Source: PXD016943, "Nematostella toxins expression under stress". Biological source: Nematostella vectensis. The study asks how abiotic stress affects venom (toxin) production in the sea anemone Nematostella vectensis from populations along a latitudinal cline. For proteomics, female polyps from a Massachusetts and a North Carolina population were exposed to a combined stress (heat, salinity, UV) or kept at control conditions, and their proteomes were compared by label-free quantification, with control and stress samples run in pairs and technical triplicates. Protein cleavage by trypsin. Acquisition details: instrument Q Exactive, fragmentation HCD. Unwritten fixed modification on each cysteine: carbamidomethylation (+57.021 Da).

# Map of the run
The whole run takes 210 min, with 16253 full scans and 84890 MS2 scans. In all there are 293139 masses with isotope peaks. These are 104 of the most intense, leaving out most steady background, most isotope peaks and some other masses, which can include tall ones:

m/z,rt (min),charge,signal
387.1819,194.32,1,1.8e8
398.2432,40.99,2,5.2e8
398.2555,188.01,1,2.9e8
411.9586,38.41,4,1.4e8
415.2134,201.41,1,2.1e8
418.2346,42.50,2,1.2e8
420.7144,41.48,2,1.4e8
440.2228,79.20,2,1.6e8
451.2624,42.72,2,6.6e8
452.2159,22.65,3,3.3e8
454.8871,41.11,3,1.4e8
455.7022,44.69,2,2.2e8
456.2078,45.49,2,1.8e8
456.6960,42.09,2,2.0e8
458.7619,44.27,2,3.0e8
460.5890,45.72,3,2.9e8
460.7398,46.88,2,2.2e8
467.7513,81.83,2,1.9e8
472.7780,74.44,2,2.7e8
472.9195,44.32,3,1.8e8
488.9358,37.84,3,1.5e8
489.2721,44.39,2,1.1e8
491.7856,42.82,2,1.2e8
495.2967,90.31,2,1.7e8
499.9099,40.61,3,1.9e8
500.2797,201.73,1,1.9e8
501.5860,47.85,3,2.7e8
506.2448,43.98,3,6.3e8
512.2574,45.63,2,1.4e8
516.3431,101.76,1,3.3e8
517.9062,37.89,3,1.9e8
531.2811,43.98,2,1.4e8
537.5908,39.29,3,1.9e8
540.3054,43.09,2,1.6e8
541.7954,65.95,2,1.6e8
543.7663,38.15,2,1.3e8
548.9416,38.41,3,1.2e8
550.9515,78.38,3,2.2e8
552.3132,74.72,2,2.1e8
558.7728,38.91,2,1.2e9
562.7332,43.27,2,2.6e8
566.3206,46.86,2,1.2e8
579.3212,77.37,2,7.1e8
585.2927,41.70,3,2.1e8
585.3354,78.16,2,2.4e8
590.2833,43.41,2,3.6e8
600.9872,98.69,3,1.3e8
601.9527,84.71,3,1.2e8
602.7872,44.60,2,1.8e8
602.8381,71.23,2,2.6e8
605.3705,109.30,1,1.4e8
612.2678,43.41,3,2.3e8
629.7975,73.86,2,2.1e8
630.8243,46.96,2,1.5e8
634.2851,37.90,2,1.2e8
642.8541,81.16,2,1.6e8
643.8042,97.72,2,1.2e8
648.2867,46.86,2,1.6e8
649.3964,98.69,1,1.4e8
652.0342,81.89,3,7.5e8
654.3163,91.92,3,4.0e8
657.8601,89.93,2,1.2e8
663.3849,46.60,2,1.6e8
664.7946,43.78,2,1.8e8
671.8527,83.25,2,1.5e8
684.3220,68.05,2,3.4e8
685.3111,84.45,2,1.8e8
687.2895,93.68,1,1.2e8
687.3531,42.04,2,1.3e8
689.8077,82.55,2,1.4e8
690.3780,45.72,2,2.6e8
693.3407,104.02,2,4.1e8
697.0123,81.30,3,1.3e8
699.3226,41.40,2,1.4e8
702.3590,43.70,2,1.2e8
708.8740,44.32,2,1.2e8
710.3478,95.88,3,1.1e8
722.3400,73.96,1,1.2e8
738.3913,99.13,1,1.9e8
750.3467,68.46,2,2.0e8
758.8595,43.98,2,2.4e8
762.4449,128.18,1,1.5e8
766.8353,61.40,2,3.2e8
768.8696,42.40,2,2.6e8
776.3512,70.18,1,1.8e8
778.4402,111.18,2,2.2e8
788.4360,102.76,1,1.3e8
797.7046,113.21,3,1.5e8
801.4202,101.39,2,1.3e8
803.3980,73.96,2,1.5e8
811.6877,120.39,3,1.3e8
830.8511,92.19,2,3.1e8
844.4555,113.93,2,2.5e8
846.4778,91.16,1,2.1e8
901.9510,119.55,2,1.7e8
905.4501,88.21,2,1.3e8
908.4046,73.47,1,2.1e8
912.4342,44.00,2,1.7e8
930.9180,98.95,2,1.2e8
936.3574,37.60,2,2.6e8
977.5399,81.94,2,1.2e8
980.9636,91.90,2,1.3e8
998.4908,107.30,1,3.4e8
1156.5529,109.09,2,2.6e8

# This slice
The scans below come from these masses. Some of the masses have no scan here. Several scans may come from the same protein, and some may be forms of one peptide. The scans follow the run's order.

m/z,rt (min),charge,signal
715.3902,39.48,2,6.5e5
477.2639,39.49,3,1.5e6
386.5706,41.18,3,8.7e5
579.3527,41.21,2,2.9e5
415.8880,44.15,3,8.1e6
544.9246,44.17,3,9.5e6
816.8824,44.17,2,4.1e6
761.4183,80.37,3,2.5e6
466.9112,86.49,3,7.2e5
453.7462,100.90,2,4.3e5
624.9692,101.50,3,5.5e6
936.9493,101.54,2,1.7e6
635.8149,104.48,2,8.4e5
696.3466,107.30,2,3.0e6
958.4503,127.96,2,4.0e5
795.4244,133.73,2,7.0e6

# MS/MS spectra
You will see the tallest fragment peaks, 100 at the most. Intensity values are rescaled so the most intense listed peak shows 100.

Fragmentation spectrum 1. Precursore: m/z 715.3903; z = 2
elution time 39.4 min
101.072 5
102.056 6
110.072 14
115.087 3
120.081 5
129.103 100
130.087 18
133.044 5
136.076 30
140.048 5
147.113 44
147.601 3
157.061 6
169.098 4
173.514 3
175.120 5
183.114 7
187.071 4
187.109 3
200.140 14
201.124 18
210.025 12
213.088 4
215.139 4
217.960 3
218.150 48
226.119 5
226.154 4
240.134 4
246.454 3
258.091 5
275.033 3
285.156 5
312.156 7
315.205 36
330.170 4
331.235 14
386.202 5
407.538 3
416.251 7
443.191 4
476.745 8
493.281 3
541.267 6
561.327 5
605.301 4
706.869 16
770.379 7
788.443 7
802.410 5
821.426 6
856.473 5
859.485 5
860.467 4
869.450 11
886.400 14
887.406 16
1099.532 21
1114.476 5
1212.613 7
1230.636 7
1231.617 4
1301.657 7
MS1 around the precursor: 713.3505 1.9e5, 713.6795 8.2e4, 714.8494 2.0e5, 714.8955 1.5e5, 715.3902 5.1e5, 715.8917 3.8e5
Identified fragments: 147.113: y1, 218.150: y2, 331.235: y3, 561.327: y5, 788.443: y7, 859.485: y8, 1230.636: y12, 1301.657: y13, 200.140: b2, 386.202: b4, 770.379: b8, 869.450: b9, 1099.532: b11, 1212.613: b12, 129.103: y1-H2O, 130.087: y1-NH3, 201.124: y2-NH3, 183.114: b2-NH3, 240.134: b3-NH3, 476.745: b10-H2O(2+), 541.267: b11-H2O(2+), 706.869: precursor-NH3(2+), 187.071: internal-GE, 101.072: immonium Q, 102.056: immonium E
First choice: KAGENAAQVTEIAK
Assignment confidence: 99%
From: enoyl-CoA hydratase (NEMVEDRAFT_v1g189124, A7SF39)

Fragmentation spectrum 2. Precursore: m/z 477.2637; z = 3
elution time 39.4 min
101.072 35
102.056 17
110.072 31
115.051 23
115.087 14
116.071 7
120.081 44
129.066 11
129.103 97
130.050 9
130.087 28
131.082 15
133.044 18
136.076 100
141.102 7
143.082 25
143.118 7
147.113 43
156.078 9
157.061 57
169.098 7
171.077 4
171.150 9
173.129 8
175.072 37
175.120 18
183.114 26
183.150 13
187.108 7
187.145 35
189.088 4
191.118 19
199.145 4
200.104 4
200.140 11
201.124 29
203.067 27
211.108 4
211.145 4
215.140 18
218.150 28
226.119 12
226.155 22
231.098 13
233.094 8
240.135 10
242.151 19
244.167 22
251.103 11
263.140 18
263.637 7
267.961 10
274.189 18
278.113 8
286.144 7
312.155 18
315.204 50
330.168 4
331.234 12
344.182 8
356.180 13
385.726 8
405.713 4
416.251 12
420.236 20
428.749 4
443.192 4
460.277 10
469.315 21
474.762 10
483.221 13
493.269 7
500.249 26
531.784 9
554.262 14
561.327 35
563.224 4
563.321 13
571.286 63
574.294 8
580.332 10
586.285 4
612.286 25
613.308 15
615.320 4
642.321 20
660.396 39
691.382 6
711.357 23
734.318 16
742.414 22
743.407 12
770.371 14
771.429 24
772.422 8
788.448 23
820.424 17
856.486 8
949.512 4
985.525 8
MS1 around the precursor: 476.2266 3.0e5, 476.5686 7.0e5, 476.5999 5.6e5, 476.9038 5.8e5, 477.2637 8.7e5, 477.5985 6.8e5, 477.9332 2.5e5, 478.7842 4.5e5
Same neutral mass as scan 1, at another charge and at about the same time. The peaks in common include scan 1's b2, b8, y1, y2, y3, y5 and y7.
Identified fragments: 147.113: y1, 218.150: y2, 331.234: y3, 460.277: y4, 561.327: y5, 660.396: y6, 788.448: y7, 200.140: b2, 500.249: b5, 571.286: b6, 286.144: b6(2+), 642.321: b7, 770.371: b8, 129.103: y1-H2O, 130.087: y1-NH3, 201.124: y2-NH3, 771.429: y7-NH3, 385.726: y7-H2O(2+), 183.114: b2-NH3, 240.135: b3-NH3, 483.221: b5-NH3, 554.262: b6-NH3, 312.155: internal-VTE-H2O, 330.168: internal-VTE, 344.182: internal-TEI, 101.072: immonium Q, 102.056: immonium E
First choice: KAGENAAQVTEIAK
Assignment confidence: 99%
From: enoyl-CoA hydratase (NEMVEDRAFT_v1g189124, A7SF39)

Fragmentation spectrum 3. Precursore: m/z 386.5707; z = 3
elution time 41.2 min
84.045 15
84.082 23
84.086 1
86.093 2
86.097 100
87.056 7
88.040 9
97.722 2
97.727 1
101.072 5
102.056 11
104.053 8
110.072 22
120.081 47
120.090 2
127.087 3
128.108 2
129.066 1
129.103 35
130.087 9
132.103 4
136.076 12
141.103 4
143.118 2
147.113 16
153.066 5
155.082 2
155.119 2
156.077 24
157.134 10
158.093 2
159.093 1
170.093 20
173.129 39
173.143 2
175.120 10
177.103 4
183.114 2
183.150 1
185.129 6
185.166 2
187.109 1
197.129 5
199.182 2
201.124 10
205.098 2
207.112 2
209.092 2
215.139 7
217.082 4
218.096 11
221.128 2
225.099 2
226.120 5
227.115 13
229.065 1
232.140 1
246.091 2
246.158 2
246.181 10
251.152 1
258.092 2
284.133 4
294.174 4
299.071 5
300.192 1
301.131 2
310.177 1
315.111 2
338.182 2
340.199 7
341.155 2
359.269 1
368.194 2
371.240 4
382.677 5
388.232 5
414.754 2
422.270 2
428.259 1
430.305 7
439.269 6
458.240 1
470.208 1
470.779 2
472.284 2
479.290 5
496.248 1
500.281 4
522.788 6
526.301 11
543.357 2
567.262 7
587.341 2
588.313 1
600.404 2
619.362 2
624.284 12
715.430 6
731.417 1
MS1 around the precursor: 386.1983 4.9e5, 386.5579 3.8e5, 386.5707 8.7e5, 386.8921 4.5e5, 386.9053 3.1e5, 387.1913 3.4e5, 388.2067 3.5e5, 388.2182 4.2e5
Identified fragments: 147.113: y1, 246.181: y2, 359.269: y3, 430.305: y4, 600.404: y6, 715.430: y7, 422.270: y8(2+), 479.290: y9(2+), 201.124: b2, 129.103: y1-H2O, 130.087: y1-NH3, 470.779: y9-NH3(2+), 183.114: b2-H2O, 173.129: a2, 84.082: immonium K-NH3, 86.097: immonium L/I, 87.056: immonium N, 88.040: immonium D
First choice: TVNKDGIAIVK
Assignment confidence: 98%
From: enoyl-CoA hydratase (NEMVEDRAFT_v1g189124, A7SF39)

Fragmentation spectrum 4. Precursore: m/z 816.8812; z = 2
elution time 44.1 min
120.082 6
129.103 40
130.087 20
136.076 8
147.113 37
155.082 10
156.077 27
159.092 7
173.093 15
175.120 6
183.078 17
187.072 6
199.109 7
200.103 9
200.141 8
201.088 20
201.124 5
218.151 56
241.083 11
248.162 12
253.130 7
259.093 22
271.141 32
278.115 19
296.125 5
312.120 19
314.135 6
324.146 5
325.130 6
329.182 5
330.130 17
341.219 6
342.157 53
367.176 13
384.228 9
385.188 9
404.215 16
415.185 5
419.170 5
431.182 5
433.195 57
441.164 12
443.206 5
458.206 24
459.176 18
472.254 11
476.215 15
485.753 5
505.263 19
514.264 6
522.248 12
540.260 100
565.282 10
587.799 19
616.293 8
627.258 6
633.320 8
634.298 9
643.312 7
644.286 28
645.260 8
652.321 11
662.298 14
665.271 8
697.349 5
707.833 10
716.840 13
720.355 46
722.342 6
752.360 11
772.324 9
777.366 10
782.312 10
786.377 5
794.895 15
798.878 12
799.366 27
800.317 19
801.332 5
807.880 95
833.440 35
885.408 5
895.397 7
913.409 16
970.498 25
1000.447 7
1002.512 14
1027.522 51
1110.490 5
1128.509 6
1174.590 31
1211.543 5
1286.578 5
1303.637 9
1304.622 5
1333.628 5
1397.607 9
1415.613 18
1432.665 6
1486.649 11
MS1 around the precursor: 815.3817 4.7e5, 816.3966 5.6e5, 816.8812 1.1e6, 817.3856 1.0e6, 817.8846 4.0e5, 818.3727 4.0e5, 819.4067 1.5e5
Identified fragments: 147.113: y1, 218.151: y2, 404.215: y4, 505.263: y5, 633.320: y6, 720.355: y7, 833.440: y8, 970.498: y9, 485.753: y9(2+), 1027.522: y10, 514.264: y10(2+), 1174.590: y11, 587.799: y11(2+), 1303.637: y12, 652.321: y12(2+), 1432.665: y13, 716.840: y13(2+), 752.360: y14(2+), 201.088: b2, 330.130: b3, 459.176: b4, 800.317: b7, 913.409: b8, 1000.447: b9, 1128.509: b10, 1286.578: b12, 1415.613: b13, 1486.649: b14, 129.103: y1-H2O, 130.087: y1-NH3, 200.141: y2-H2O, 201.124: y2-NH3, 329.182: y3-H2O, 616.293: y6-NH3, 643.312: y12-H2O(2+), 707.833: y13-H2O(2+), 183.078: b2-H2O, 312.120: b3-H2O, 441.164: b4-H2O, 645.260: b6-H2O, 782.312: b7-H2O, 895.397: b8-H2O, 1110.490: b10-H2O, 1211.543: b11-H2O, 1397.607: b13-H2O, 173.093: a2, 431.182: a4, 772.324: a7, 885.408: a8, 807.880: precursor-H2O(2+), 187.072: internal-GE, 241.083: internal-EE-H2O, 259.093: internal-EE, 342.157: internal-FGH, 120.082: immonium F
First choice: EAEEFGHLSQTGEAK
Assignment confidence: 99%
From: enoyl-CoA hydratase (NEMVEDRAFT_v1g189124, A7SF39)

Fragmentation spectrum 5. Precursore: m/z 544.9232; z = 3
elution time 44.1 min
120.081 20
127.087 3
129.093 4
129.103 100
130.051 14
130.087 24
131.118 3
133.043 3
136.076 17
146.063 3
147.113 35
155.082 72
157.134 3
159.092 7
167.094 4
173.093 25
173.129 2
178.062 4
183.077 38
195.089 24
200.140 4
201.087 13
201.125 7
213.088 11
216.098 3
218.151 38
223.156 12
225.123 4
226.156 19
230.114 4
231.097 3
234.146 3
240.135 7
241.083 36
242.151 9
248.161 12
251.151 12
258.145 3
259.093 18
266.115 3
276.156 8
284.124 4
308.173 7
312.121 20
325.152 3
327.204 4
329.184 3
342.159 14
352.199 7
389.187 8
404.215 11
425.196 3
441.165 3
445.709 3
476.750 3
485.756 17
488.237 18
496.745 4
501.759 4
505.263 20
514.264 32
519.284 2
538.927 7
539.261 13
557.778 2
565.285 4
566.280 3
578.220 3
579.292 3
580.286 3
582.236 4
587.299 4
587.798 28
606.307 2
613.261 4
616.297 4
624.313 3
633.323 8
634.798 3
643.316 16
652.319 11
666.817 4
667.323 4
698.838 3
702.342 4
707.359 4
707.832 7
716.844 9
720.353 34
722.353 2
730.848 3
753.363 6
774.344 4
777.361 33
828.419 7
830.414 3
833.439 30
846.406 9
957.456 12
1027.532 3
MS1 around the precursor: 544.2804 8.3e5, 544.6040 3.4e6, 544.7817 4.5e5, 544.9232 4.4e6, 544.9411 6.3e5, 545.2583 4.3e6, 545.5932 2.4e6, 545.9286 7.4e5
Same neutral mass as scan 4, at another charge and at about the same time. Recurring here: scan 4's y6, y7, y8, y9(2+), y10(2+), y11(2+), y12(2+) and y13(2+).
Identified fragments: 147.113: y1, 218.151: y2, 404.215: y4, 505.263: y5, 633.323: y6, 720.353: y7, 833.439: y8, 485.756: y9(2+), 514.264: y10(2+), 587.798: y11(2+), 652.319: y12(2+), 716.844: y13(2+), 201.087: b2, 129.103: y1-H2O, 130.087: y1-NH3, 200.140: y2-H2O, 201.125: y2-NH3, 329.184: y3-H2O, 488.237: y5-NH3, 616.297: y6-NH3, 702.342: y7-H2O, 476.750: y9-H2O(2+), 643.316: y12-H2O(2+), 707.832: y13-H2O(2+), 183.077: b2-H2O, 312.121: b3-H2O, 441.165: b4-H2O, 173.093: a2, 167.094: internal-GH-CO, 195.089: internal-GH, 216.098: internal-SQ, 223.156: internal-HL-CO, 230.114: internal-QT, 231.097: internal-EE-CO, 241.083: internal-EE-H2O, 251.151: internal-HL, 259.093: internal-EE, 308.173: internal-GHL, 342.159: internal-FGH, 120.081: immonium F
First choice: EAEEFGHLSQTGEAK
Assignment confidence: 99%
From: enoyl-CoA hydratase (NEMVEDRAFT_v1g189124, A7SF39)

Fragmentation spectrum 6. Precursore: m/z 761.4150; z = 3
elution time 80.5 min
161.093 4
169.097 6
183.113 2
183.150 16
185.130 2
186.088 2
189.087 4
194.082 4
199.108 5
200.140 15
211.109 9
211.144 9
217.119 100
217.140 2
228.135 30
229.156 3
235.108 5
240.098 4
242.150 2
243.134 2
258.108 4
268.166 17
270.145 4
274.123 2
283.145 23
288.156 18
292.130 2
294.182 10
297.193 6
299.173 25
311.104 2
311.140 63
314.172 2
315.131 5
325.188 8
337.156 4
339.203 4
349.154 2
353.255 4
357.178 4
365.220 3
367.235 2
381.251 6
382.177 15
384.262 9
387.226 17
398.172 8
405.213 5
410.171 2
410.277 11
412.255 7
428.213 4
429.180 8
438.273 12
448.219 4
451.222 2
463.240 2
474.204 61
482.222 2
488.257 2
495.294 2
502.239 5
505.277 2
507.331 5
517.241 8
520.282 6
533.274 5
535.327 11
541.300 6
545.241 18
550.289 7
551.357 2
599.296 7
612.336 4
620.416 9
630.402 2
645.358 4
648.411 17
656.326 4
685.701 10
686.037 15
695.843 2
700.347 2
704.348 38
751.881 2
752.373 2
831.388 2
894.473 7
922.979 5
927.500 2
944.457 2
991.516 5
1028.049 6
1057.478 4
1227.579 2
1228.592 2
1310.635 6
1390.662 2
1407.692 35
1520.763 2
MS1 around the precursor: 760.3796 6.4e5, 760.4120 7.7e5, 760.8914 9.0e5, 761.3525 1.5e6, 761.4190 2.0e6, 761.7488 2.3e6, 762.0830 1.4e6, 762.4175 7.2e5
Identified fragments: 645.358: y5, 1310.635: y11, 1407.692: y12, 704.348: y12(2+), 1520.763: y13, 894.473: y16(2+), 922.979: y17(2+), 1028.049: y19(2+), 685.701: y19(3+), 228.135: b2, 325.188: b3, 438.273: b4, 495.294: b5, 1390.662: y12-NH3, 751.881: y13-H2O(2+), 752.373: y13-NH3(2+), 211.109: b2-NH3, 200.140: a2, 297.193: a3, 410.277: a4, 268.166: internal-PLG, 339.203: internal-QPL, 365.220: internal-PLGP, 381.251: internal-PGLL, 535.327: internal-PLGPGL, 686.037: y19(3+) 13C
First choice: VQPLGPGLLPPSENTHQQLEK
Assignment confidence: 90%
From: enoyl-CoA hydratase (NEMVEDRAFT_v1g189124, A7SF39)

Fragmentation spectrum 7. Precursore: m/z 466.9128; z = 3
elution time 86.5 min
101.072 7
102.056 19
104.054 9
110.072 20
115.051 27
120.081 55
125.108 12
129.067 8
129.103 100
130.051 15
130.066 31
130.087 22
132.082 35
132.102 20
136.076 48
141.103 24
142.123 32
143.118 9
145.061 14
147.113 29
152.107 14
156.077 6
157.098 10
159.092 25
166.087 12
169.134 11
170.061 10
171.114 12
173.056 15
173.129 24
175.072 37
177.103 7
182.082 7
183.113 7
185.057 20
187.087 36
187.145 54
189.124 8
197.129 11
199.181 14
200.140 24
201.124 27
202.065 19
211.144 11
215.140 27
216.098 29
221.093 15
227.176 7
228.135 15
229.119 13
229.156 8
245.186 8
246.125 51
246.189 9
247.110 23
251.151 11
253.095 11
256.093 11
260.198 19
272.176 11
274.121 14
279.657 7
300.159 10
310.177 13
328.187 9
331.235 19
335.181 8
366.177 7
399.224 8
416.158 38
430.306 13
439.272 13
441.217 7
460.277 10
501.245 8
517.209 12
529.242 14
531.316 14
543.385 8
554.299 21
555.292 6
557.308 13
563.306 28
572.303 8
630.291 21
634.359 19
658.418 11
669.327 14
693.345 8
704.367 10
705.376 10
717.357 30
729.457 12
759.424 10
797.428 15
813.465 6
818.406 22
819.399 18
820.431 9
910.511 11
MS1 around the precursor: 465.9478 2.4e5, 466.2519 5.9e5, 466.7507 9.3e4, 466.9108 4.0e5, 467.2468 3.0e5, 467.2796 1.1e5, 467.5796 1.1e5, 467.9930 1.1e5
Identified fragments: 147.113: y1, 310.177: y2, 441.217: y3, 554.299: y4, 669.327: y5, 797.428: y6, 910.511: y7, 563.306: y9(2+), 274.121: b2, 129.103: y1-H2O, 130.087: y1-NH3, 246.125: a2, 104.054: immonium M, 136.076: immonium Y, 159.092: immonium W
First choice: SWTNIKDIMYK
Assignment confidence: 99%
From: enoyl-CoA hydratase (NEMVEDRAFT_v1g189124, A7SF39)

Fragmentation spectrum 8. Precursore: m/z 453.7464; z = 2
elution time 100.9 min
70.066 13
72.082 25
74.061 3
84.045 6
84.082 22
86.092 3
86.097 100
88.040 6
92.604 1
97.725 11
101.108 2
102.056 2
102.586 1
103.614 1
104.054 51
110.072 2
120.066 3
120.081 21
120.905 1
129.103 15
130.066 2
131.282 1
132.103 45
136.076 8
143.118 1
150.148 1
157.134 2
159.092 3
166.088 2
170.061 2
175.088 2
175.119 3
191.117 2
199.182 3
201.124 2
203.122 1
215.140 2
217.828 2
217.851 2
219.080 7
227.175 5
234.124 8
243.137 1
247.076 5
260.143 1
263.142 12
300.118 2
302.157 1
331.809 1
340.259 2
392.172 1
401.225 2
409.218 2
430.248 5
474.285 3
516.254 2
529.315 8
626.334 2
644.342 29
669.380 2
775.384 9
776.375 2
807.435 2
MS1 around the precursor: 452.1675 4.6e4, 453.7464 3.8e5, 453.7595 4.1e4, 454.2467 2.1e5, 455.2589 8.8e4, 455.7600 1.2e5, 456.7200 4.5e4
Identified fragments: 132.103: y1, 263.142: y2, 260.143: b2, 430.248: b4, 529.315: b5, 644.342: b6, 775.384: b7, 626.334: b6-H2O, 101.108: a1, 219.080: internal-DM-CO, 247.076: internal-DM, 401.225: internal-MGLV, 72.082: immonium V, 84.082: immonium K-NH3, 86.097: immonium L/I, 88.040: immonium D, 104.054: immonium M
First choice: KMGLVDML
Assignment confidence: 95%
From: enoyl-CoA hydratase (NEMVEDRAFT_v1g189124, A7SF39)

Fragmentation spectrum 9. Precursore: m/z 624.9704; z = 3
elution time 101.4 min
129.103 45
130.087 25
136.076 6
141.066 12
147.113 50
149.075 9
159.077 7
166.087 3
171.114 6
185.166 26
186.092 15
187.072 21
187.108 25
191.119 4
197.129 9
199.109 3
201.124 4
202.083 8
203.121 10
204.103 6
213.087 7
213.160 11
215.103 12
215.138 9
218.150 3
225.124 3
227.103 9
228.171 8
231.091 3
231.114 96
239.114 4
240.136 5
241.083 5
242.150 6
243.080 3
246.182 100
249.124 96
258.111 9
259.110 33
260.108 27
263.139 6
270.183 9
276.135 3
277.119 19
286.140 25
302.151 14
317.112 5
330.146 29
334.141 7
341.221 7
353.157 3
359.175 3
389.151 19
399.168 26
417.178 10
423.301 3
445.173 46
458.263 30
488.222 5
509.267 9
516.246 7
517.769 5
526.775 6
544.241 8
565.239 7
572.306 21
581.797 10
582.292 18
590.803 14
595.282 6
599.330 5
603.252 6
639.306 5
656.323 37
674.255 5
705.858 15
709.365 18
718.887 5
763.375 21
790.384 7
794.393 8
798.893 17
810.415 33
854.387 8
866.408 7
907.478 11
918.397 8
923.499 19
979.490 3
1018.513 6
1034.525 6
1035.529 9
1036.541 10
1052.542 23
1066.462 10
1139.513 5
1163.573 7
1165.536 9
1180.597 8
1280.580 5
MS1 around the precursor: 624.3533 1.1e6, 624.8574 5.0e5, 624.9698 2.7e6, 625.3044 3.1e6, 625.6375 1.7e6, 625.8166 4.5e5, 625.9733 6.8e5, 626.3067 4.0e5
Identified fragments: 147.113: y1, 246.182: y2, 458.263: y4, 572.306: y5, 709.365: y6, 810.415: y7, 923.499: y8, 1052.542: y9, 526.775: y9(2+), 1180.597: y10, 590.803: y10(2+), 656.323: y11(2+), 705.858: y12(2+), 763.375: y13(2+), 798.893: y14(2+), 277.119: b2, 129.103: y1-H2O, 130.087: y1-NH3, 228.171: y2-H2O, 1034.525: y9-H2O, 517.769: y9-H2O(2+), 1163.573: y10-NH3, 581.797: y10-H2O(2+), 582.292: y10-NH3(2+), 790.384: y14-NH3(2+), 259.110: b2-H2O, 330.146: b3-H2O, 445.173: b4-H2O, 544.241: b5-H2O, 249.124: a2, 159.077: internal-AD-CO, 187.072: internal-AD, 187.108: internal-DV-CO, 197.129: internal-IT-H2O, 213.087: internal-PD, 215.103: internal-DV, 215.138: internal-IT, 239.114: internal-TH, 258.111: internal-QE, 260.108: internal-MQ, 286.140: internal-ADV, 334.141: internal-FAD, 353.157: internal-THN, 359.175: internal-VMQ, 389.151: internal-MQE, 488.222: internal-VMQE
First choice: EFADVMQEITHNPDVK
Assignment confidence: 99%
From: enoyl-CoA hydratase (NEMVEDRAFT_v1g189124, A7SF39)

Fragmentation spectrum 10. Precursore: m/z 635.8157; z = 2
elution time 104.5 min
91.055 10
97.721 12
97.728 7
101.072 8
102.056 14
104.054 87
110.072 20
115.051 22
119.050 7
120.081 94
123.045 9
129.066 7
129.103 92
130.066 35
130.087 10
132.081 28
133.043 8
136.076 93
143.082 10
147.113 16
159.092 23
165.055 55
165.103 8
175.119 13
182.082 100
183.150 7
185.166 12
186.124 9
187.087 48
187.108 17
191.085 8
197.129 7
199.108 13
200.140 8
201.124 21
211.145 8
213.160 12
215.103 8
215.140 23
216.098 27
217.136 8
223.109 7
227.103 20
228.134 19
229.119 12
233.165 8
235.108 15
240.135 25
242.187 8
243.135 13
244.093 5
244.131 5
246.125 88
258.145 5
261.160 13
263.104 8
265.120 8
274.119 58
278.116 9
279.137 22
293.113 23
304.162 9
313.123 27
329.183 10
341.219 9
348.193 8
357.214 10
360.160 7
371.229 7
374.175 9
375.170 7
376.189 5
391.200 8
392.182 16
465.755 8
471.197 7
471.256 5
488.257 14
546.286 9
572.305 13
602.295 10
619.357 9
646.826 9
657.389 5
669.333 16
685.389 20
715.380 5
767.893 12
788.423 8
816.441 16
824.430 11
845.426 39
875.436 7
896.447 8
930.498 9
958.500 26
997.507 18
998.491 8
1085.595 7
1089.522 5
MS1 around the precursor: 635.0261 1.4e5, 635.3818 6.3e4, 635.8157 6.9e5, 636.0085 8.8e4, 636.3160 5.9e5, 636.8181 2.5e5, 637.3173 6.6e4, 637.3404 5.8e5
Compared with scan 7, this peptide measures about 128.10 Da lighter. Recurring here: that scan's b2. Shifted by that mass: scan 7's y2 to 182.082 (y1 here), y3 to 313.123 (y2 here), y6 to 669.333 (y5 here).
Identified fragments: 182.082: y1, 313.123: y2, 669.333: y5, 896.447: y7, 997.507: y8, 274.119: b2, 375.170: b3, 602.295: b5, 845.426: b7, 958.500: b8, 471.197: b4-H2O, 246.125: a2, 329.183: internal-TNI, 357.214: internal-IKD, 360.160: internal-DIM, 471.256: internal-NIKD, 488.257: internal-KDIM, 104.054: immonium M, 136.076: immonium Y, 159.092: immonium W
First choice: SWTNIKDIMY
Assignment confidence: 99%
From: enoyl-CoA hydratase (NEMVEDRAFT_v1g189124, A7SF39)

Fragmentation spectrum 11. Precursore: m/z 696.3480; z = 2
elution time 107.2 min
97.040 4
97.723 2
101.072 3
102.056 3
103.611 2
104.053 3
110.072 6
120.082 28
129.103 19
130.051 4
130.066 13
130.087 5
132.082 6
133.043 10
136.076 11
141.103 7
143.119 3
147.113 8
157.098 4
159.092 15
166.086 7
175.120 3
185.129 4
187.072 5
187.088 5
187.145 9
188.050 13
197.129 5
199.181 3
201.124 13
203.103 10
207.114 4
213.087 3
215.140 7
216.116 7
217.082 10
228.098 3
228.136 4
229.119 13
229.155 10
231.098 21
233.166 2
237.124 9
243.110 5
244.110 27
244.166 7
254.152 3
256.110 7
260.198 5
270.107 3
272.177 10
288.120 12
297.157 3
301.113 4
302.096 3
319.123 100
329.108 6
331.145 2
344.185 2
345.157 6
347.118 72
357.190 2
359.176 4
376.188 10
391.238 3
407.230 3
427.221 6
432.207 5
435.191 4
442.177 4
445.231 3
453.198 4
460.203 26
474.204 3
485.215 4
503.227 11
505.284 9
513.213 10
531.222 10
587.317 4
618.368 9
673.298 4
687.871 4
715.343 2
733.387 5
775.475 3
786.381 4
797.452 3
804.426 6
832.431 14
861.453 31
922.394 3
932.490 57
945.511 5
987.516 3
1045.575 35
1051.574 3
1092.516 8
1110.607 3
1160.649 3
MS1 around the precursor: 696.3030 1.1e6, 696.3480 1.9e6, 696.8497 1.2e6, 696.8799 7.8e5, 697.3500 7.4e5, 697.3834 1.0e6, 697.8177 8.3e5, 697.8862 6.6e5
Identified fragments: 147.113: y1, 260.198: y2, 391.238: y3, 505.284: y4, 618.368: y5, 733.387: y6, 804.426: y7, 861.453: y8, 932.490: y9, 1045.575: y10, 347.118: b2, 460.203: b3, 129.103: y1-H2O, 130.087: y1-NH3, 329.108: b2-H2O, 133.043: a1, 319.123: a2, 432.207: a3, 185.129: internal-IA, 187.072: internal-AD, 201.124: internal-DI-CO, 228.136: internal-IN, 229.119: internal-DI, 359.176: internal-INM, 474.204: internal-DINM, 104.053: immonium M, 159.092: immonium W
First choice: CWIAGADINMLK
Assignment confidence: 99%
From: enoyl-CoA hydratase (NEMVEDRAFT_v1g189124, A7SF39)

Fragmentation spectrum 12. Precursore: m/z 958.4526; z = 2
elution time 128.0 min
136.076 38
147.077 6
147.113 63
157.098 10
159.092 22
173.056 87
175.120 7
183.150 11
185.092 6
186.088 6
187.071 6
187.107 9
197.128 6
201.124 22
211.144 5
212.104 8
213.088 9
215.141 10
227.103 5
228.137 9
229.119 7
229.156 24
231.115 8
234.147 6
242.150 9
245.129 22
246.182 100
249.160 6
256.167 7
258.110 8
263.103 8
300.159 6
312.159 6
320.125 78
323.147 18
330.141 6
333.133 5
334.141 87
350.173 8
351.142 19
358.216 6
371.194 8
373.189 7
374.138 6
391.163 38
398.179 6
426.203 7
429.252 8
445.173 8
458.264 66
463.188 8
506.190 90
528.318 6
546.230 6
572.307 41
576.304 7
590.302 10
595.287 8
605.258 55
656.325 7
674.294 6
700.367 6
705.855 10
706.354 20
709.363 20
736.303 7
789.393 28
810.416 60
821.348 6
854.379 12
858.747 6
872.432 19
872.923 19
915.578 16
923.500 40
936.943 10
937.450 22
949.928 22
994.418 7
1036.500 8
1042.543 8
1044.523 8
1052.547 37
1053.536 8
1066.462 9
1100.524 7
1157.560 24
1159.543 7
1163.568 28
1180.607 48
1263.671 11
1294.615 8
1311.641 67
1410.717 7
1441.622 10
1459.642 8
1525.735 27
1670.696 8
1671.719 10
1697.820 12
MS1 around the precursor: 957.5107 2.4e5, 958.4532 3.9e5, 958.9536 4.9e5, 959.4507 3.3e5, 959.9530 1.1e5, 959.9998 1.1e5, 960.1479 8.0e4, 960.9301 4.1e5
Compared with scan 9, this peptide measures about 43.00 Da heavier. Shared peaks include that scan's y5, y6, y7, y8, y9, y10, y11(2+) and y12(2+). Moved by the same mass: scan 9's b2 to 320.125.
Identified fragments: 147.113: y1, 246.182: y2, 458.264: y4, 572.307: y5, 709.363: y6, 810.416: y7, 923.500: y8, 1052.547: y9, 1180.607: y10, 1311.641: y11, 656.325: y11(2+), 1410.717: y12, 705.855: y12(2+), 1525.735: y13, 872.432: y15(2+), 173.056: b1, 320.125: b2, 391.163: b3, 506.190: b4, 605.258: b5, 736.303: b6, 229.156: y2-NH3, 1163.568: y10-NH3, 1294.615: y11-NH3, 1441.622: b12-NH3, 949.928: precursor-NH3(2+), 185.092: internal-PD-CO, 187.071: internal-AD, 197.128: internal-IT-H2O, 212.104: internal-NP, 213.088: internal-PD, 215.141: internal-IT, 231.115: internal-VM, 258.110: internal-QE, 312.159: internal-PDV, 334.141: internal-FAD, 371.194: internal-QEI, 426.203: internal-NPDV
First choice: (+43.01)-EFADVMQEITHNPDVK
Assignment confidence: 90%
From: enoyl-CoA hydratase (NEMVEDRAFT_v1g189124, A7SF39)

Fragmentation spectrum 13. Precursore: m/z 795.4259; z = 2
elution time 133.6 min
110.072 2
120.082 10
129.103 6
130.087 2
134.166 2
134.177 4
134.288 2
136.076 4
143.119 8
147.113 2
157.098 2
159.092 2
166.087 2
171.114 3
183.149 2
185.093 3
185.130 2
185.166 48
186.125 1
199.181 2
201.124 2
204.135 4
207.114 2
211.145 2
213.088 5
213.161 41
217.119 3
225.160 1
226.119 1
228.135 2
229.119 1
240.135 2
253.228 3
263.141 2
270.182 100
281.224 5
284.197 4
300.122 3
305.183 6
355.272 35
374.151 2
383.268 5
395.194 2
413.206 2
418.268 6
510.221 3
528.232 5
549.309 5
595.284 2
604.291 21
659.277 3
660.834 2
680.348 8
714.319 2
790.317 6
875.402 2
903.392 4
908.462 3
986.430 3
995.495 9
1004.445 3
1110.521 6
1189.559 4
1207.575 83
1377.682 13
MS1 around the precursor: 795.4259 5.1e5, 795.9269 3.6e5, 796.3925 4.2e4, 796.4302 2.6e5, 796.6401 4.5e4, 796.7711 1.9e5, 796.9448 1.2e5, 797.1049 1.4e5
Identified fragments: 147.113: y1, 204.135: y2, 305.183: y3, 418.268: y4, 549.309: y5, 680.348: y6, 908.462: y8, 995.495: y9, 1110.521: y10, 1207.575: y11, 604.291: y11(2+), 660.834: y12(2+), 1377.682: y13, 213.161: b2, 270.182: b3, 383.268: b4, 129.103: y1-H2O, 130.087: y1-NH3, 186.125: y2-H2O, 1189.559: y11-H2O, 595.284: y11-H2O(2+), 185.166: a2, 355.272: a4, 143.119: internal-GL-CO, 157.098: internal-VG, 171.114: internal-GL, 183.149: internal-LP-CO, 185.093: internal-PD-CO, 201.124: internal-SL, 211.145: internal-LP, 213.088: internal-PD, 229.119: internal-LD, 300.122: internal-PDS, 413.206: internal-LPDS, 528.232: internal-PDSLD, 659.277: internal-PDSLDM
First choice: LVGLPDSLDMMLTGK
Assignment confidence: 99%
From: enoyl-CoA hydratase (NEMVEDRAFT_v1g189124, A7SF39)

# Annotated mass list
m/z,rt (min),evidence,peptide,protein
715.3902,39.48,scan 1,KAGENAAQVTEIAK,enoyl-CoA hydratase (A7SF39)
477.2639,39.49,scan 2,KAGENAAQVTEIAK,enoyl-CoA hydratase (A7SF39)
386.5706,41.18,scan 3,TVNKDGIAIVK,enoyl-CoA hydratase (A7SF39)
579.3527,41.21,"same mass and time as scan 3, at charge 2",TVNKDGIAIVK,enoyl-CoA hydratase (A7SF39)
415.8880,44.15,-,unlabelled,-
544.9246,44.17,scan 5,EAEEFGHLSQTGEAK,enoyl-CoA hydratase (A7SF39)
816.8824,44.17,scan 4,EAEEFGHLSQTGEAK,enoyl-CoA hydratase (A7SF39)
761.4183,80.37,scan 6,VQPLGPGLLPPSENTHQQLEK,enoyl-CoA hydratase (A7SF39)
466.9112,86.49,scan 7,SWTNIKDIMYK,enoyl-CoA hydratase (A7SF39)
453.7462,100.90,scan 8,KMGLVDML,enoyl-CoA hydratase (A7SF39)
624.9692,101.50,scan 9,EFADVMQEITHNPDVK,enoyl-CoA hydratase (A7SF39)
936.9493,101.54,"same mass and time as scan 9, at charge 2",EFADVMQEITHNPDVK,enoyl-CoA hydratase (A7SF39)
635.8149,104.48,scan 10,SWTNIKDIMY,enoyl-CoA hydratase (A7SF39)
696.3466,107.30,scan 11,CWIAGADINMLK,enoyl-CoA hydratase (A7SF39)
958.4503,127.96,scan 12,(+43.01)-EFADVMQEITHNPDVK,enoyl-CoA hydratase (A7SF39)
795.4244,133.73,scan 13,LVGLPDSLDMMLTGK,enoyl-CoA hydratase (A7SF39)

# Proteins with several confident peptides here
- Scans 1, 2, 3, 4, 5, 6, 7, 8, 9, 10, 11, 12 and 13: 10 peptides of enoyl-CoA hydratase (NEMVEDRAFT_v1g189124, A7SF39). These scans cover residues 51-61, 79-94, 105-129, 199-213, 222-250, 271-281 and 334-348 of its 455 residues.